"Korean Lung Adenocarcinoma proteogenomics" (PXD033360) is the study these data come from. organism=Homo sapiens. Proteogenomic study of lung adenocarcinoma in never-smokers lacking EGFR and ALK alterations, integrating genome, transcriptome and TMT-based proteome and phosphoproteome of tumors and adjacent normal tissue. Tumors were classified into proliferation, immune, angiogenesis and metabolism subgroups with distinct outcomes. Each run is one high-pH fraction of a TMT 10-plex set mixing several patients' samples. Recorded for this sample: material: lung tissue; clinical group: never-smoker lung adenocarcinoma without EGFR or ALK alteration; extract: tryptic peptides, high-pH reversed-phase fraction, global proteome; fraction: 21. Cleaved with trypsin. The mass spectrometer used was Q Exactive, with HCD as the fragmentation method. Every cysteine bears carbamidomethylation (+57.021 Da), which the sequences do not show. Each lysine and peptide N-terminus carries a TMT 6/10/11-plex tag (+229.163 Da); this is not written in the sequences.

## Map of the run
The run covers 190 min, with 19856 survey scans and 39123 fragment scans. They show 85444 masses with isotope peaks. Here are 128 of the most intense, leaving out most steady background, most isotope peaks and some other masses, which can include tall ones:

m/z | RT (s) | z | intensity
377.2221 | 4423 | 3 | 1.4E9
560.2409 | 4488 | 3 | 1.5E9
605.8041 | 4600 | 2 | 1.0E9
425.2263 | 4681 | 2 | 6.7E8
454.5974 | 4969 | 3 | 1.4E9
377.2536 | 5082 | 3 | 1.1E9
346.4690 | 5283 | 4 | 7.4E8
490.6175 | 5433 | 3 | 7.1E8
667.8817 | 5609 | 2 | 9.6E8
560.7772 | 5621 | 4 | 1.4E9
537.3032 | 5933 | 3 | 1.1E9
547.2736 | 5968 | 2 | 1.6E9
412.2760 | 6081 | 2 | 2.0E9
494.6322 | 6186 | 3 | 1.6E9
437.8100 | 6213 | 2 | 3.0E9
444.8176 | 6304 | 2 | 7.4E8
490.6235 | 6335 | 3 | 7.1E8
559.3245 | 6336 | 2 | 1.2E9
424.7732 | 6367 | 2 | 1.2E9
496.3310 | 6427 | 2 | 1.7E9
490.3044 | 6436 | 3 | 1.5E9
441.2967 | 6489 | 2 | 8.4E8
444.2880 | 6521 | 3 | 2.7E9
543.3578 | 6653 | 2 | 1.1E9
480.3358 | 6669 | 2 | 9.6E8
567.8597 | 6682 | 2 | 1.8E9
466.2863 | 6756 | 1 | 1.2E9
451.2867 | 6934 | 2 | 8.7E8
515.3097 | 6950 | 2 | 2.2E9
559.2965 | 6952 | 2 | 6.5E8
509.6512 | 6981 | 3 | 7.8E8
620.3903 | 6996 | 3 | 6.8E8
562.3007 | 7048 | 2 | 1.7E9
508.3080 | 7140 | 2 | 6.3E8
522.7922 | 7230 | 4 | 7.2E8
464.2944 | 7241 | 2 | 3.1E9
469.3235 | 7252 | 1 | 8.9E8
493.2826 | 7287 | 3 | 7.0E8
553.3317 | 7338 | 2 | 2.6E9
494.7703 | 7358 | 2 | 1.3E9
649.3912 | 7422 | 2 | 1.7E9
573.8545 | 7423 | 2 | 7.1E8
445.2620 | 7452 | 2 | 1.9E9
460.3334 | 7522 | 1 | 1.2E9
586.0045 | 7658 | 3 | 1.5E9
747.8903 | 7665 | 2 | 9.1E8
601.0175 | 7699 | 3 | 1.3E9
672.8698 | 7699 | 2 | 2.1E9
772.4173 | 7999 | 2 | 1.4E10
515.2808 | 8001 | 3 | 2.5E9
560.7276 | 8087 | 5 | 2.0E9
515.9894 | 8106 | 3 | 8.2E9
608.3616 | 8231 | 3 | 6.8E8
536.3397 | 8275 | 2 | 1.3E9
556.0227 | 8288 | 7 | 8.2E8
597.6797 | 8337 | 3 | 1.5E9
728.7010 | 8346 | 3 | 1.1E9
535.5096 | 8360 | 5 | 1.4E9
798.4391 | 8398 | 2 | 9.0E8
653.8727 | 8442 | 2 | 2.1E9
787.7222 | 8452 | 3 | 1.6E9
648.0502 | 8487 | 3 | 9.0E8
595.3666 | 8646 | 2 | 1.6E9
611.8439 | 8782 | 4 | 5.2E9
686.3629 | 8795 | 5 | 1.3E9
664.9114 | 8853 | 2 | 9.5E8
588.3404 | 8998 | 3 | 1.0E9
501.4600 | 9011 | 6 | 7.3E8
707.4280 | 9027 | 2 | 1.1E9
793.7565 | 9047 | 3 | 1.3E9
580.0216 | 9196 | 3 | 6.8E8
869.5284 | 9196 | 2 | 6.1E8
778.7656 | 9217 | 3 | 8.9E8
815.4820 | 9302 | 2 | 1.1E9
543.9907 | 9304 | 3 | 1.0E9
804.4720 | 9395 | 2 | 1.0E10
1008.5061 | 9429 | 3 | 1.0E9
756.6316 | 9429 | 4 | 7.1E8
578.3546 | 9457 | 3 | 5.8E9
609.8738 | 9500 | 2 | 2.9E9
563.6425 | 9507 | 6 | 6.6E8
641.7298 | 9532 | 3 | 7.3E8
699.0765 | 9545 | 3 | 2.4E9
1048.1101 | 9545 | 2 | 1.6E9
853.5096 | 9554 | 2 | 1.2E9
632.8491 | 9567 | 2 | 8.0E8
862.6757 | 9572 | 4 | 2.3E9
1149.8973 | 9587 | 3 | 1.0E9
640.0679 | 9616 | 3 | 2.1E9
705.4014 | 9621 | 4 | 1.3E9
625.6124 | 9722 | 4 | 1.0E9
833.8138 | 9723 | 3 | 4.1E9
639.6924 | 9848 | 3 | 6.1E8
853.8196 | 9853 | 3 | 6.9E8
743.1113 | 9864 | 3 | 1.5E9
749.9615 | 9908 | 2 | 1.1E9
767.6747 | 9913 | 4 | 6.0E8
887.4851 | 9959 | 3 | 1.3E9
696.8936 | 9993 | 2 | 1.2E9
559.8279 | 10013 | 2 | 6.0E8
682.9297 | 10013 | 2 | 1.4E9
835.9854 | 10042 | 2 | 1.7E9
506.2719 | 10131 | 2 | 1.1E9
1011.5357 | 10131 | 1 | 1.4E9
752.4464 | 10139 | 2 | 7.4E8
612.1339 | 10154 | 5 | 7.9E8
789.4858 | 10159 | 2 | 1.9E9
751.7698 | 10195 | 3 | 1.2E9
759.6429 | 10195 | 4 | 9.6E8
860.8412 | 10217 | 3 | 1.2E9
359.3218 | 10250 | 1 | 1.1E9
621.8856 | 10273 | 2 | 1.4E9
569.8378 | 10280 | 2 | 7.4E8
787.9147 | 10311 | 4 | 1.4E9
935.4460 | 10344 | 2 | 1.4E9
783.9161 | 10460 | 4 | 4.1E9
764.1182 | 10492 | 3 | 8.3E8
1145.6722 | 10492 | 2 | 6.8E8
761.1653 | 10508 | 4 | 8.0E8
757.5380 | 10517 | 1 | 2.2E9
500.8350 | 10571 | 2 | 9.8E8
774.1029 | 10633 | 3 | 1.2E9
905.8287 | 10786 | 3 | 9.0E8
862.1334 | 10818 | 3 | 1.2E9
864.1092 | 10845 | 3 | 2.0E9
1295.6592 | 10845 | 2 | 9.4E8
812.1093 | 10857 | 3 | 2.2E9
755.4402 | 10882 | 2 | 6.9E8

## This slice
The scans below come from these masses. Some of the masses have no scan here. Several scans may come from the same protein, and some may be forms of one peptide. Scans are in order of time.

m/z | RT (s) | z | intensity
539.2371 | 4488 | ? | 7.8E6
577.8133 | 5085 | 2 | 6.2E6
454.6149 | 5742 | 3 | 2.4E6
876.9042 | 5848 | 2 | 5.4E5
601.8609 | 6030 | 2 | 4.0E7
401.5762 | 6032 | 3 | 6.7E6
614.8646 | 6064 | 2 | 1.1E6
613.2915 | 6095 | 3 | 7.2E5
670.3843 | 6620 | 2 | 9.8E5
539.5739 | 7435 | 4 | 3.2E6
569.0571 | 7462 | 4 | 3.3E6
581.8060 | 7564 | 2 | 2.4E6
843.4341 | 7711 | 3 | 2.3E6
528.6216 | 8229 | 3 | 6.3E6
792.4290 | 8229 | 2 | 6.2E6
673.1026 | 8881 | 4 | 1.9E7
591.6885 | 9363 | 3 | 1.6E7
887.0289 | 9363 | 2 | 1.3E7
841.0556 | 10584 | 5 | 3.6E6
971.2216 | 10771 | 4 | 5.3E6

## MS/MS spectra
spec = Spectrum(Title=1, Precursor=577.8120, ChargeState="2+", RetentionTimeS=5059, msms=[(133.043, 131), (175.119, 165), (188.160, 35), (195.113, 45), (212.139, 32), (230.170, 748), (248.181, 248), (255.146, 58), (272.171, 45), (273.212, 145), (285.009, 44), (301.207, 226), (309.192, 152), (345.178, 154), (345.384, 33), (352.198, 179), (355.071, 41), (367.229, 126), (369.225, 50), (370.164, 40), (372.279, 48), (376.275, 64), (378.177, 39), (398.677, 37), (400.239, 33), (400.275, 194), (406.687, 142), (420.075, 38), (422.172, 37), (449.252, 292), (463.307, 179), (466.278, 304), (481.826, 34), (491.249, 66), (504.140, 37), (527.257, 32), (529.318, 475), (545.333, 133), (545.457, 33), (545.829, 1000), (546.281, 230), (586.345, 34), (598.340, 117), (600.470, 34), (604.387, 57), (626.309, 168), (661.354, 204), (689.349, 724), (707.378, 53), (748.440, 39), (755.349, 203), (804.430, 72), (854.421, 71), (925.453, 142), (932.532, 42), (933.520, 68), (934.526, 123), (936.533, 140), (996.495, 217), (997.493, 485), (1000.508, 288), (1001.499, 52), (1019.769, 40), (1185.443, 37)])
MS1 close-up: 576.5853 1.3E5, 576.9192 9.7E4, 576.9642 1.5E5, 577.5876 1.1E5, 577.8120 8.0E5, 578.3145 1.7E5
Peak assignments: y1 (175.12), y2 (272.17), y3 (369.23), y4 (466.28), y5 (626.31), y6 (755.35), y6++ (378.18), y7 (854.42), b1 (301.21), b2 (400.28), b3 (529.32), b4 (689.35), y2-NH3 (255.15), y3-NH3 (352.20), y4-NH3 (449.25), a1 (273.21), a2 (372.28), a4 (661.35), immonium C(cam) (133.04), whole tag (230.17)
Suggested sequence: AVECPPPR
P(correct): 99%

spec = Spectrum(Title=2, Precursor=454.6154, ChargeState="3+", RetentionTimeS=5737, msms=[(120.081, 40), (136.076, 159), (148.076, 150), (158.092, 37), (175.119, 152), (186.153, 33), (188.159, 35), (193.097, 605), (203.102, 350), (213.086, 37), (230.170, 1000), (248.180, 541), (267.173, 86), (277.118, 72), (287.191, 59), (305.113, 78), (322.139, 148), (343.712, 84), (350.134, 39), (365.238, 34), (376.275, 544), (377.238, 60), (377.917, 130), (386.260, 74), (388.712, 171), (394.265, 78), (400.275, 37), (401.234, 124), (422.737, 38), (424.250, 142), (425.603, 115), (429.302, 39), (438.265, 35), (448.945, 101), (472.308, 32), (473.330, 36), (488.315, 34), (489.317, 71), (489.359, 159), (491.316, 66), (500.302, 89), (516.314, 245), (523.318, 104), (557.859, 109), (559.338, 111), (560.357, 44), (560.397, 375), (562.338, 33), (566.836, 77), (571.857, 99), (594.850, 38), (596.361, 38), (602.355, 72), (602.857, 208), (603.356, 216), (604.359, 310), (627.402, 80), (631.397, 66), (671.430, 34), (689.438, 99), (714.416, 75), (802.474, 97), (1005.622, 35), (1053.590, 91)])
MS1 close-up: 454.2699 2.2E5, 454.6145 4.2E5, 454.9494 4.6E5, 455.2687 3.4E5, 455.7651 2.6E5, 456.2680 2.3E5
Peak assignments: y2 (203.10), y3 (560.36), y4 (631.40), b1 (377.24), b2++ (267.17), b5 (802.47), b2-NH3 (516.31), b4-NH3 (714.42), b6-NH3++ (571.86), immonium F (120.08), whole tag (230.17)
Suggested sequence: FRPTAKPS
P(correct): 75%
Also possible: other, probability 25%

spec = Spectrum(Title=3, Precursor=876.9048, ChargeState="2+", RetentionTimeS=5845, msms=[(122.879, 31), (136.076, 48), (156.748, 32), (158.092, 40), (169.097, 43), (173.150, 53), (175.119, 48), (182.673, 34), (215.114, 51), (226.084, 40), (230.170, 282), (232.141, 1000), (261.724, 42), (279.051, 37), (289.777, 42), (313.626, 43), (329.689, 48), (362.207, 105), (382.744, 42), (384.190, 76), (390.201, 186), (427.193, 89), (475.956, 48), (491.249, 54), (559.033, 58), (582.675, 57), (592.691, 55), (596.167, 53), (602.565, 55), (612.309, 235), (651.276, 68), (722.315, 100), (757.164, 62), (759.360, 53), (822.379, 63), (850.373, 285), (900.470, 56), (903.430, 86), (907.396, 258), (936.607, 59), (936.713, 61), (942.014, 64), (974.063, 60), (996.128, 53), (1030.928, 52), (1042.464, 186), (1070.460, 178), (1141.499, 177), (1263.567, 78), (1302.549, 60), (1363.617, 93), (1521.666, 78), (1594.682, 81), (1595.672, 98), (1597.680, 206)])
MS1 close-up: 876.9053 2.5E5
Peak assignments: y1 (175.12), y2 (232.14), y6 (612.31), y9 (903.43), y13 (1363.62), b1 (390.20), b2 (491.25), b3 (651.28), b4 (722.32), b5 (850.37), b6 (907.40), b7 (1070.46), b8 (1141.50), b12 (1521.67), y1-NH3 (158.09), y2-NH3 (215.11), y4-NH3 (427.19), a1 (362.21), a5 (822.38), a7 (1042.46), internal AP (169.10), immonium Y (136.08), whole tag (230.17)
Suggested sequence: CTCAQGYAPAPDGR
P(correct): 99%

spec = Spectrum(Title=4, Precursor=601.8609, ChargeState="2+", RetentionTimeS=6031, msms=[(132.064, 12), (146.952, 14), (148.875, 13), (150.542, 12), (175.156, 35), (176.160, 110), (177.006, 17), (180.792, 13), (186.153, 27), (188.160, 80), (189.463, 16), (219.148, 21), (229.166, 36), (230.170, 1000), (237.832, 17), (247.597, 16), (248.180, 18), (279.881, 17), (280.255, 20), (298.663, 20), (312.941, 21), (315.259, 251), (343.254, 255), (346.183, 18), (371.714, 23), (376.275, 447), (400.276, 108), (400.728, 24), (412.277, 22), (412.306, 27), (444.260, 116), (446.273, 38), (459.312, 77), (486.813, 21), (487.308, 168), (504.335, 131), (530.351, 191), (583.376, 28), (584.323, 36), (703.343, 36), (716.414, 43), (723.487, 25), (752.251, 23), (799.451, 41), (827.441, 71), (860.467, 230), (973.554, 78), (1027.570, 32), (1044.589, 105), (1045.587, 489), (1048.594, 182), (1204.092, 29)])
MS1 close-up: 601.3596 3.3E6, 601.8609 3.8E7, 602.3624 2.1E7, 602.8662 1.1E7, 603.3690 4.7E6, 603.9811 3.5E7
Peak assignments: y1 (376.28), y2 (504.34), y4 (716.41), y6 (860.47), b1 (343.25), b2 (400.28), b3 (487.31), b6 (827.44), y3-H2O (583.38), b4-H2O (584.32), a1 (315.26), a3 (459.31), a6 (799.45), whole tag (230.17)
Suggested sequence: LGSDPQK
P(correct): 90%

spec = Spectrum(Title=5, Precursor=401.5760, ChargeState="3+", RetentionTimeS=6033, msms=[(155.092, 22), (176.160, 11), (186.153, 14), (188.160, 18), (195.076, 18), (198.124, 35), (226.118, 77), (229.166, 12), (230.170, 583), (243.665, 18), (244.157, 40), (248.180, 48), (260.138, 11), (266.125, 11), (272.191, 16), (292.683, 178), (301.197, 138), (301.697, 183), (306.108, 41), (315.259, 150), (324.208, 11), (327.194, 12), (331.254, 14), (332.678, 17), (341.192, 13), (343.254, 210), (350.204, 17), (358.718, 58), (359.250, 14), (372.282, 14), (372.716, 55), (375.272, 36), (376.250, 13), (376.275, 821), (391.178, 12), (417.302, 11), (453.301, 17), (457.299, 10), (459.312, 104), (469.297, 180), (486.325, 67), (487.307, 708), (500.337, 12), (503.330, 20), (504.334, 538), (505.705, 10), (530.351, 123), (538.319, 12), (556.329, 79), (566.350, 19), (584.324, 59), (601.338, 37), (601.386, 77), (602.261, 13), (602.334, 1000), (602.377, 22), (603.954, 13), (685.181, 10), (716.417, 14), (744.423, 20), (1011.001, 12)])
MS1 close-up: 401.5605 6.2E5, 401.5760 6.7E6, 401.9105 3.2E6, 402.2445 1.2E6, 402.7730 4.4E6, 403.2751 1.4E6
Same neutral mass as scan 4, at another charge and at about the same time. Shared peaks include scan 4's b1, b3, y1, y2 and y4.
Peak assignments: y1 (376.28), y2 (504.33), y3 (601.39), y3++ (301.20), y4 (716.42), b1 (343.25), b3 (487.31), b4 (602.33), y1-NH3 (359.25), y2-H2O (486.33), y2-NH3++ (244.16), y3-NH3++ (292.68), b3-H2O (469.30), b4-H2O (584.32), a1 (315.26), a2 (372.28), a3 (459.31), internal PQ-CO (198.12), internal PQ (226.12), whole tag (230.17)
Suggested sequence: LGSDPQK
P(correct): 99%

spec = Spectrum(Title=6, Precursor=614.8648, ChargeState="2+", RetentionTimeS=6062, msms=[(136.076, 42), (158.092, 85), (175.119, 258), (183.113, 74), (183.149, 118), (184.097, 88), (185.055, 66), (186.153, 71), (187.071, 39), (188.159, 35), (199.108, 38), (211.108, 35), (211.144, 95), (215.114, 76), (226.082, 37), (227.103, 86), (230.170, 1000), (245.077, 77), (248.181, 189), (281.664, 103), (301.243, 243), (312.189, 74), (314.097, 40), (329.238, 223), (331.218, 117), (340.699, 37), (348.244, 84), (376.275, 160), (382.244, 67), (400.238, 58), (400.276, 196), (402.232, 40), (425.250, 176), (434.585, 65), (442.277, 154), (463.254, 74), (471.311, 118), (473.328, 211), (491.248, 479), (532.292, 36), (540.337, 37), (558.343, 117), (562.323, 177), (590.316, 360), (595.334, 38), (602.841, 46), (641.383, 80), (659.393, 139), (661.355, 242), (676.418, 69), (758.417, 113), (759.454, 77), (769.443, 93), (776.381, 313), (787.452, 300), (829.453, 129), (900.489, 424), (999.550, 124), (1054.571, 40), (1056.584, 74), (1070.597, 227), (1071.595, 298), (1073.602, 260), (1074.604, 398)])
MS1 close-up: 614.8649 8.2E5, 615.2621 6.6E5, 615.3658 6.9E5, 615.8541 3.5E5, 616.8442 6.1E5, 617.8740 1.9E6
Peak assignments: y1 (175.12), y4 (442.28), y7 (758.42), y8 (829.45), y9 (900.49), b1 (329.24), b2 (400.28), b3 (471.31), b4 (558.34), b5 (659.39), b6 (787.45), y1-NH3 (158.09), y2-NH3 (215.11), y4-NH3 (425.25), b4-H2O (540.34), b5-H2O (641.38), b6-H2O (769.44), a1 (301.24), a6 (759.45), whole tag (230.17)
Suggested sequence: VAASTQPLGR
P(correct): 99%

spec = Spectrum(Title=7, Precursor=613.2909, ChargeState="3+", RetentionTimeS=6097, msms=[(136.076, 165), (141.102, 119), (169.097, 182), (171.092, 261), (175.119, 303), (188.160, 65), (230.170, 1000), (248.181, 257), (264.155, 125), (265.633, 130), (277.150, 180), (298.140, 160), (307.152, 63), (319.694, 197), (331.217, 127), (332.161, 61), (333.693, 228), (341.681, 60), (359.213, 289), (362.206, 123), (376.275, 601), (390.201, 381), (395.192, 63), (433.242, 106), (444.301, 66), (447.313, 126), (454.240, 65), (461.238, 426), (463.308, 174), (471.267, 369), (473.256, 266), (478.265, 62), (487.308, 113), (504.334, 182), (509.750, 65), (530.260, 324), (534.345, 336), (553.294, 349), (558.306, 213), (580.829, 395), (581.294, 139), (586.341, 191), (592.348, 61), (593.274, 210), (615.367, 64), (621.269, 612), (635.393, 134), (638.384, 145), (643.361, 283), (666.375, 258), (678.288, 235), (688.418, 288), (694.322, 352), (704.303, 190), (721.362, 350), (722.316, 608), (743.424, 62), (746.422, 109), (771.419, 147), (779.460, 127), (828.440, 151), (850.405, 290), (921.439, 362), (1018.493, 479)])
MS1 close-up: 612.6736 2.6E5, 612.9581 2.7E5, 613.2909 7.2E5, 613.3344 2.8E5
Peak assignments: y1 (175.12), y4 (471.27), y6 (721.36), y7 (850.41), y8 (921.44), y9 (1018.49), y9++ (509.75), b1 (390.20), b2 (461.24), b3 (621.27), b4 (722.32), y4-NH3 (454.24), b4-H2O (704.30), a1 (362.21), a2 (433.24), a3 (593.27), a4 (694.32), internal PAE (298.14), internal PPAE (395.19), immonium Y (136.08), whole tag (230.17)
Suggested sequence: CACTPPAEYSPAQR picked at isotope +1
P(correct): 99%

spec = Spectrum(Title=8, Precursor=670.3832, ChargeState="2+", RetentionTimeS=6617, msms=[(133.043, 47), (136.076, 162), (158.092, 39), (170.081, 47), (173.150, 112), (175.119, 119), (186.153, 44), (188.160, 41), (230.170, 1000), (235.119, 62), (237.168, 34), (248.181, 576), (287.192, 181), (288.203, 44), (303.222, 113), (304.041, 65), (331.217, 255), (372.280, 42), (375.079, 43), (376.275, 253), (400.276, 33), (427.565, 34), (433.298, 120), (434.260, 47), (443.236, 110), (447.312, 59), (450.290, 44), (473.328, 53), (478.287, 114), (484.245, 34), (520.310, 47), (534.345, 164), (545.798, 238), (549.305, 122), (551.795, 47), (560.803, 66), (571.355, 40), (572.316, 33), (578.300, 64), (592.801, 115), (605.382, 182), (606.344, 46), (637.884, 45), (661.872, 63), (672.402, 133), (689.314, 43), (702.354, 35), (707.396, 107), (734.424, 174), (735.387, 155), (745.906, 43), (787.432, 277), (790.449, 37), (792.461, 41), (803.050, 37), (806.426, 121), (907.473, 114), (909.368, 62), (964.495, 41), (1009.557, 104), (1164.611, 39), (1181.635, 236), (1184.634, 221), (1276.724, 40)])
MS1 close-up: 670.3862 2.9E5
Peak assignments: y1 (376.28), y2 (433.30), y3 (534.35), y4 (605.38), y5 (734.42), y7 (1009.56), b1 (331.22), b2 (478.29), b3 (606.34), b4 (735.39), b5 (806.43), b6 (907.47), b7 (964.50), a1 (303.22), a2 (450.29), a4 (707.40), prec-NH3++ (661.87), whole tag (230.17)
Suggested sequence: TFQEATGK
P(correct): 99%

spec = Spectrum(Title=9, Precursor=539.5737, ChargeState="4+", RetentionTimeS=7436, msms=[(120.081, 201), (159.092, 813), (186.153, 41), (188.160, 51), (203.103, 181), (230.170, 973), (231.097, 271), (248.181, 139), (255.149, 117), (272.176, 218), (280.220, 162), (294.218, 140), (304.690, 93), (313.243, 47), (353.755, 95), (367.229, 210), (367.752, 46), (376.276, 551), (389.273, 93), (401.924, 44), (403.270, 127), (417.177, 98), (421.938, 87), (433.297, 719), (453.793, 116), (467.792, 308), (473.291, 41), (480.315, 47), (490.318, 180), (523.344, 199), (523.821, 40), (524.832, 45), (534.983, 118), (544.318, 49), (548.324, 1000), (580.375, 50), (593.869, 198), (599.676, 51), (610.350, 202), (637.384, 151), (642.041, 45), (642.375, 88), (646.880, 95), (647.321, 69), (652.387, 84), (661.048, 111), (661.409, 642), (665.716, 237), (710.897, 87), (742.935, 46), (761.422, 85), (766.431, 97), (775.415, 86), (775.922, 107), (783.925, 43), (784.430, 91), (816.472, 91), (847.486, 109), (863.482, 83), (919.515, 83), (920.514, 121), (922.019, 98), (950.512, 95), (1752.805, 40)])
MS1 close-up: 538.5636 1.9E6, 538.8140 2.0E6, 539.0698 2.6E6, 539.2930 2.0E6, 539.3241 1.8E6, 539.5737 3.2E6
Peak assignments: y1 (376.28), y2 (523.34), y3 (652.39), y4 (766.43), y5 (863.48), y6 (950.51), y8++ (610.35), y11++ (783.93), b1++ (294.22), b2++ (367.75), b3++ (403.27), b4++ (467.79), b6+++ (401.92), b10+++ (544.32), y11-NH3++ (775.42), b6-NH3++ (593.87), b7-NH3++ (637.38), b9-NH3++ (742.94), immonium F (120.08), whole tag (230.17), y11-NH3++ isotope (775.92), y11++ isotope (784.43)
Suggested sequence: KFAELRSPNEFK picked at isotope +2
P(correct): 99%

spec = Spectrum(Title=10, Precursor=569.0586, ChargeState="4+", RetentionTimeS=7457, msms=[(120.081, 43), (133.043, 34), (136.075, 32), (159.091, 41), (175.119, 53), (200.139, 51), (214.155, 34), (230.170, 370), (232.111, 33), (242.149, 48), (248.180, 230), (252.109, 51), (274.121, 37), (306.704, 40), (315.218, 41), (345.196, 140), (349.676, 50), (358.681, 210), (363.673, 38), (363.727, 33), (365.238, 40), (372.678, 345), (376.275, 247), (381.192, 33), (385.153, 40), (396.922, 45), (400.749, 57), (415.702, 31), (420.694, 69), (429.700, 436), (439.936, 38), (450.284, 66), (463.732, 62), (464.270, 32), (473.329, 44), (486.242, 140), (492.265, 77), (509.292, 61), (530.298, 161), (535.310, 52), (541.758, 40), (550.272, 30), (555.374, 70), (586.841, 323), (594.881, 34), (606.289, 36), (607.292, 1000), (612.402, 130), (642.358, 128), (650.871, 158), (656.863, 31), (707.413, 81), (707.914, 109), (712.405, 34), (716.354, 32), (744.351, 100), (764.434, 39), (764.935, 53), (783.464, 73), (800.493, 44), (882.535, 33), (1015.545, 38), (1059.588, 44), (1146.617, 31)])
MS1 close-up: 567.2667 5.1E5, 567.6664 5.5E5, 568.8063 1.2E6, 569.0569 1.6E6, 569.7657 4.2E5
Peak assignments: y1 (376.28), y3++ (315.22), y5 (800.49), y5++ (400.75), y6++ (450.28), y7 (1059.59), y7++ (530.30), y8++ (586.84), y9++ (650.87), y10++ (707.41), y11++ (764.43), b1 (345.20), b2 (492.27), b3 (607.29), b4 (744.35), b4++ (372.68), b5++ (429.70), b6++ (486.24), b7++ (550.27), y3-NH3 (612.40), y3-NH3++ (306.70), y4-NH3++ (363.73), y5-NH3 (783.46), y6-NH3 (882.54), y9-NH3++ (642.36), b4-H2O++ (363.67), b5-H2O++ (420.69), b7-NH3++ (541.76), a2 (464.27), a4 (716.35), internal LQ-CO (214.16), internal LQ (242.15), internal HN (252.11), internal LC (274.12), immonium F (120.08), immonium C(cam) (133.04), whole tag (230.17), y10++ isotope (707.91), y11++ isotope (764.94)
Suggested sequence: DFDHNLQLCVGNPRK picked at isotope +2
P(correct): 99%

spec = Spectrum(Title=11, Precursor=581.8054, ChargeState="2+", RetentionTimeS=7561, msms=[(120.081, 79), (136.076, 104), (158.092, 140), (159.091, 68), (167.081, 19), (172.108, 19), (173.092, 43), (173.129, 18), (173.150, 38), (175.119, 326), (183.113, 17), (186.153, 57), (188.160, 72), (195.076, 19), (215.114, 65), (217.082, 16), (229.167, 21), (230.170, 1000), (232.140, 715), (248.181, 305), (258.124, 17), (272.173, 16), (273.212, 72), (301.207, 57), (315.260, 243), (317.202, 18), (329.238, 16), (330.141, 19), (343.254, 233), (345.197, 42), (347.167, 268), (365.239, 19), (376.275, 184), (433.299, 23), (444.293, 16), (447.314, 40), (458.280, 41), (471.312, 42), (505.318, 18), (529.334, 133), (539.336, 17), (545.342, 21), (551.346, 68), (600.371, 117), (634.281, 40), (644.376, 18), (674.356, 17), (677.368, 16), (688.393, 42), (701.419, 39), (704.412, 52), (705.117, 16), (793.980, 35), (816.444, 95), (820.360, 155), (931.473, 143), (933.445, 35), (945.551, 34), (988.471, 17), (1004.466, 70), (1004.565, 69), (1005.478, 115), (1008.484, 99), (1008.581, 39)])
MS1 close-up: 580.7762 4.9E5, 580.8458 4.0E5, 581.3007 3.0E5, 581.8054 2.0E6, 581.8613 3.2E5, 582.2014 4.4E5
Peak assignments: y1 (175.12), y2 (232.14), y3 (347.17), y6 (634.28), y7 (820.36), b1 (343.25), b2 (529.33), b3 (600.37), b4 (701.42), b5 (816.44), b6 (931.47), y1-NH3 (158.09), y2-NH3 (215.11), y3-NH3 (330.14), a1 (315.26), internal AT (173.09), internal TD (217.08), internal WA (258.12), immonium W (159.09), whole tag (230.17)
Suggested sequence: IWATDDGR
P(correct): 98%

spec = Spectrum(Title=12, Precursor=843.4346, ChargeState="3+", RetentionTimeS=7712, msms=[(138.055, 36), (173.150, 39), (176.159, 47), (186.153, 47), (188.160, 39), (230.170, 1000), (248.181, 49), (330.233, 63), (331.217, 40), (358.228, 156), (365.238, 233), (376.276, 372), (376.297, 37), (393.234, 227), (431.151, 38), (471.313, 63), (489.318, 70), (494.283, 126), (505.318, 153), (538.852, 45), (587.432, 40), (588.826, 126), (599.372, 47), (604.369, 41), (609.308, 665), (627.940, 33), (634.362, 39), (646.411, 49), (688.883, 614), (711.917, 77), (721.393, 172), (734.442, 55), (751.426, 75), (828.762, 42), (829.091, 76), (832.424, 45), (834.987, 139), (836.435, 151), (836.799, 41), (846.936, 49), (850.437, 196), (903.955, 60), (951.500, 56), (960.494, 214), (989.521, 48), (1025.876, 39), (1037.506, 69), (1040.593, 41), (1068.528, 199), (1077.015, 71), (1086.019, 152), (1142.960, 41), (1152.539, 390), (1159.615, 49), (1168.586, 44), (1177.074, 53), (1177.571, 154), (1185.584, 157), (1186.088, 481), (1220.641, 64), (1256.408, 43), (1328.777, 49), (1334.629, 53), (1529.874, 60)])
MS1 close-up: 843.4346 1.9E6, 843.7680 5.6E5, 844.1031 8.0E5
Peak assignments: y1 (376.28), y2 (505.32), y3 (634.36), y4 (721.39), y5 (850.44), y8++ (588.83), y10++ (688.88), y13++ (846.94), y14++ (903.96), y15++ (960.49), y17++ (1068.53), b1 (393.23), b2 (494.28), b3 (609.31), b5 (836.44), b7 (1037.51), b8 (1152.54), b17++ (1077.02), y5-H2O (832.42), y8-NH3 (1159.62), y15-H2O++ (951.50), a1 (365.24), internal NSND (431.15), whole tag (230.17)
Suggested sequence: YTDLNSNDVTGLRESEEK
P(correct): 99%

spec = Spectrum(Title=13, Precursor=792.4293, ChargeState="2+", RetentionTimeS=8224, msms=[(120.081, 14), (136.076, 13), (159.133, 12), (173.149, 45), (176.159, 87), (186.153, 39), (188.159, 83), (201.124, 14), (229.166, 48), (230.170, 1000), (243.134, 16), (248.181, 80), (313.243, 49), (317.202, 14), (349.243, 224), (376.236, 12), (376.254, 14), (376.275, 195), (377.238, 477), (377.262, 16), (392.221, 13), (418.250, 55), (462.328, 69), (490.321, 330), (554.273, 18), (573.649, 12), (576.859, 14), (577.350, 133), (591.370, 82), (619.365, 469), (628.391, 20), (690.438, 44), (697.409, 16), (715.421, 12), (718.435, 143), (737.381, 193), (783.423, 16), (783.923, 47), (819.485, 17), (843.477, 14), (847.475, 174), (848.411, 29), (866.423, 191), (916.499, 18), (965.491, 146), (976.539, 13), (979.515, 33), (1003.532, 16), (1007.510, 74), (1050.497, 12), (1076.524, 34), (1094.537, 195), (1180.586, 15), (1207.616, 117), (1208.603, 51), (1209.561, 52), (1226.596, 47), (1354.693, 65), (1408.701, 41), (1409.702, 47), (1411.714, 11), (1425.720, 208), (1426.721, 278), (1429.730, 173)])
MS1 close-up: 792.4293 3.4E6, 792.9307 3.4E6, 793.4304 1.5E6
Peak assignments: y1 (376.28), y3 (577.35), y4 (737.38), y5 (866.42), y6 (965.49), y8 (1207.62), b1 (377.24), b2 (490.32), b3 (619.37), b4 (718.44), b5 (847.48), b6 (1007.51), b7 (1094.54), y5-H2O (848.41), b7-H2O (1076.52), a1 (349.24), a2 (462.33), a3 (591.37), a4 (690.44), a5 (819.49), a6 (979.52), prec-H2O++ (783.42), internal IE (243.13), immonium F (120.08), whole tag (230.17)
Suggested sequence: FIEVECSNK
P(correct): 99%

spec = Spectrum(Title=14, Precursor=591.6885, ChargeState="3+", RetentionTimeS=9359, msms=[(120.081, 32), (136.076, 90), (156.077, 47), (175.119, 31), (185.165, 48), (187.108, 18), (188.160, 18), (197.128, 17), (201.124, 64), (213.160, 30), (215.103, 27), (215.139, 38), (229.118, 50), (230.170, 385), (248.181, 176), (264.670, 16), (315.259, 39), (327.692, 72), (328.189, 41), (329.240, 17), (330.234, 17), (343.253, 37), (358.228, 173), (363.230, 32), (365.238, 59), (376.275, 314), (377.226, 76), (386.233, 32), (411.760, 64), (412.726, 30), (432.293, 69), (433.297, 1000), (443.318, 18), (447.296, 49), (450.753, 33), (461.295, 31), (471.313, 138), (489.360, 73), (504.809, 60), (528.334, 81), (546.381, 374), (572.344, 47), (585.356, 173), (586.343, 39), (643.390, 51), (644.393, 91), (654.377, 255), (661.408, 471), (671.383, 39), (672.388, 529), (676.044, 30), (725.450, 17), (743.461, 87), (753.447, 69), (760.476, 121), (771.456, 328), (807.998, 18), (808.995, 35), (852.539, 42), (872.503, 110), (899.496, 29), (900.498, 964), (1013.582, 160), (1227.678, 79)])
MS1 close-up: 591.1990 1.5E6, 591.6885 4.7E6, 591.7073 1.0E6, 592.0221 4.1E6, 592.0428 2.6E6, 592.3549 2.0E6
Peak assignments: y1 (376.28), y2 (433.30), y3 (546.38), y4 (661.41), y5 (760.48), b1 (358.23), b2 (471.31), b3 (528.33), b4 (585.36), b5 (672.39), b6 (771.46), b7 (900.50), b8 (1013.58), b10 (1227.68), y9-NH3++ (586.34), b5-H2O (654.38), b6-H2O (753.45), a1 (330.23), a2 (443.32), a5 (644.39), a6 (743.46), a7 (872.50), internal LV-CO (185.17), internal SV (187.11), internal VE-CO (201.12), internal LV (213.16), internal VD (215.10), internal VE (229.12), internal LVD (328.19), whole tag (230.17)
Suggested sequence: QLGGSVELVDIGK
P(correct): 99%

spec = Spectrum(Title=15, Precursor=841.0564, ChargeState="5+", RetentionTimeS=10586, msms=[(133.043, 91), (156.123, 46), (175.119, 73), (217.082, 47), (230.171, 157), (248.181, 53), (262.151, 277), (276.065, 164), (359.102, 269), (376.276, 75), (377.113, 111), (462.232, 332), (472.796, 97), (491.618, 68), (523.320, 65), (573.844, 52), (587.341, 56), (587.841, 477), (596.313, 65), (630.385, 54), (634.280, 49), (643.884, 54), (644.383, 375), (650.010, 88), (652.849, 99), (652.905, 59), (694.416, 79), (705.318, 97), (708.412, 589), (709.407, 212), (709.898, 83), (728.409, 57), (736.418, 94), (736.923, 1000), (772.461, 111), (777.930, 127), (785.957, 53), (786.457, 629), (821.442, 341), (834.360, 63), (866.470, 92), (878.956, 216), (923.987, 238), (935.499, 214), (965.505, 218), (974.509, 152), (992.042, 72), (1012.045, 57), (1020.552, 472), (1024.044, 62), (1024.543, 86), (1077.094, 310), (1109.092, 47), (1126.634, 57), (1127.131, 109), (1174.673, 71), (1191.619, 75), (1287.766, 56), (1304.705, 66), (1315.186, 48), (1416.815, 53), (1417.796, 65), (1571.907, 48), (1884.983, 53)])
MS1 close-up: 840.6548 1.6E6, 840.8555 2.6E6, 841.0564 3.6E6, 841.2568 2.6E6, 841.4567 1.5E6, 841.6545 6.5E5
Peak assignments: y1 (175.12), y2 (262.15), y4 (462.23), y6 (634.28), y7 (705.32), y8 (834.36), y9 (1191.62), y9++ (596.31), y10 (1304.71), y10++ (652.85), y11 (1417.80), y12++ (777.93), y13++ (821.44), y14++ (878.96), y15++ (935.50), y16++ (992.04), y17++ (1020.55), y18++ (1077.09), y19++ (1126.63), b4++ (472.80), b5++ (523.32), b6 (1174.67), b6++ (587.84), b7 (1287.77), b7++ (644.38), b8++ (708.41), b9++ (736.92), b10 (1571.91), b10++ (786.46), b11++ (866.47), b12++ (923.99), b13++ (974.51), b14++ (1024.04), b16++ (1109.09), y17-NH3++ (1012.05), b9-NH3++ (728.41), b13-H2O++ (965.51), internal DT (217.08), internal CD (276.07), internal CDT-H2O (359.10), internal CDT (377.11), immonium C(cam) (133.04), whole tag (230.17), b14++ isotope (1024.54), y19++ isotope (1127.13)
Suggested sequence: EKVETELQGVCDTVLGLLDSHLIKEAGDAESR picked at isotope +2
P(correct): 99%

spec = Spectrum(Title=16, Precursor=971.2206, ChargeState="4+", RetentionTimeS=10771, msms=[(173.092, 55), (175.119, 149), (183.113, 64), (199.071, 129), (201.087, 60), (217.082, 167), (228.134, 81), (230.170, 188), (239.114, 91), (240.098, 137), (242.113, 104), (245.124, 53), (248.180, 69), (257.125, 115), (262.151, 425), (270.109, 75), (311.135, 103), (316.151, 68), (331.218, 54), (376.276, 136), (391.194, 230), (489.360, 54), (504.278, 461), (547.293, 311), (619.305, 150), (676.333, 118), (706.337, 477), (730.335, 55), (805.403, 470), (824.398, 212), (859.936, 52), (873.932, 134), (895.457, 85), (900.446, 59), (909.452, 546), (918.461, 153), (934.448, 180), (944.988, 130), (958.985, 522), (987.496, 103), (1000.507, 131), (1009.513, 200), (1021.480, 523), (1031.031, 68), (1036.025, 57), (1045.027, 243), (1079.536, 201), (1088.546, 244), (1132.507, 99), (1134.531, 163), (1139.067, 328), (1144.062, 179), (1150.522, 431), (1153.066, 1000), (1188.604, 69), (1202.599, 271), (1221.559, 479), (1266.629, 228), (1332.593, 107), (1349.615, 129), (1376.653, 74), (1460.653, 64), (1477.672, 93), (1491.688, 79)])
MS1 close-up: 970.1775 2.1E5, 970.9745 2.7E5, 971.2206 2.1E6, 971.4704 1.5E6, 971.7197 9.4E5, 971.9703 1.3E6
Peak assignments: y1 (175.12), y2 (262.15), y3 (391.19), y4 (504.28), y5 (619.31), y6 (706.34), y7 (805.40), y8 (934.45), y9 (1021.48), y10 (1150.52), y11 (1221.56), y12 (1349.62), y13 (1477.67), b1 (331.22), b3 (547.29), b4 (676.33), b6 (918.46), b8 (1134.53), b10 (1376.65), b11 (1491.69), b12++ (824.40), b13++ (873.93), b14++ (909.45), b15++ (958.99), b16++ (1009.51), b17++ (1045.03), b18++ (1088.55), b19++ (1153.07), b20++ (1202.60), b21++ (1266.63), y2-NH3 (245.12), y10-H2O (1132.51), y12-NH3 (1332.59), y13-NH3 (1460.65), y13-H2O++ (730.34), b6-H2O (900.45), b16-H2O++ (1000.51), b17-H2O++ (1036.03), b18-H2O++ (1079.54), b19-H2O++ (1144.06), internal TA (173.09), internal TD-H2O (199.07), internal AE (201.09), internal TD (217.08), internal VQ (228.13), internal QQ (257.13), internal SEV (316.15), whole tag (230.17)
Suggested sequence: TTDEELSELEDRVAVTASEVQQAESEVSDIESR picked at isotope +1
P(correct): 99%

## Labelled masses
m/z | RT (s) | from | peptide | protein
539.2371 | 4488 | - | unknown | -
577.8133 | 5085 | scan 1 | AVECPPPR | KARS1
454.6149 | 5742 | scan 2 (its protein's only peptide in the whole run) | FRPTAKPS (uncertain) | DDX56, if the peptide is right (rests on one peptide)
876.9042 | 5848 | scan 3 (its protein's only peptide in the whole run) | CTCAQGYAPAPDGR | LTBP3 (rests on one peptide)
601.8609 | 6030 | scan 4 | LGSDPQK | CNDP2
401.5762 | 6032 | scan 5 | LGSDPQK | CNDP2
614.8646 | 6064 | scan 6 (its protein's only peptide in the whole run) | VAASTQPLGR | RNF214 (rests on one peptide)
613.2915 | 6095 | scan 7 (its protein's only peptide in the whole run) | CACTPPAEYSPAQR picked at isotope +1 | LTBP3 (rests on one peptide)
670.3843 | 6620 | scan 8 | TFQEATGK | CNDP2
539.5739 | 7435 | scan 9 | KFAELRSPNEFK picked at isotope +2 | CNDP2
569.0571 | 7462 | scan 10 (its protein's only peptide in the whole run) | DFDHNLQLCVGNPRK picked at isotope +2 | CMA1 (rests on one peptide)
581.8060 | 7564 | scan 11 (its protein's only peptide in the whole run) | IWATDDGR | PHIP (or a close relative) (rests on one peptide)
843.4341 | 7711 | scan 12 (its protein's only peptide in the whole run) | YTDLNSNDVTGLRESEEK | WTAP (rests on one peptide)
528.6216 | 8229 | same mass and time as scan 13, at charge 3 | FIEVECSNK | CNDP2
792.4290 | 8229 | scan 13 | FIEVECSNK | CNDP2
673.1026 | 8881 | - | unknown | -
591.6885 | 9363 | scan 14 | QLGGSVELVDIGK | CNDP2
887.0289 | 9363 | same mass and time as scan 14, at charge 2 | QLGGSVELVDIGK | CNDP2
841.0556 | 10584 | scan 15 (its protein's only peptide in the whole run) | EKVETELQGVCDTVLGLLDSHLIKEAGDAESR picked at isotope +2 | SFN (rests on one peptide)
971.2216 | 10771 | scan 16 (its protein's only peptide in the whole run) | TTDEELSELEDRVAVTASEVQQAESEVSDIESR picked at isotope +1 | MLPH (rests on one peptide)

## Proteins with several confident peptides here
- Scans 3 and 7: 2 peptides of Latent-transforming growth factor beta-binding protein 3 (LTBP3, Q9NS15). These scans cover residues 768-781 and 1060-1073 of its 1303 residues.
- Scans 4, 5, 8, 9, 13 and 14: 5 peptides of Cytosolic non-specific dipeptidase (CNDP2, Q96KP4). These scans cover residues 54-66, 85-91, 217-225, 364-375 and 423-430 of its 475 residues.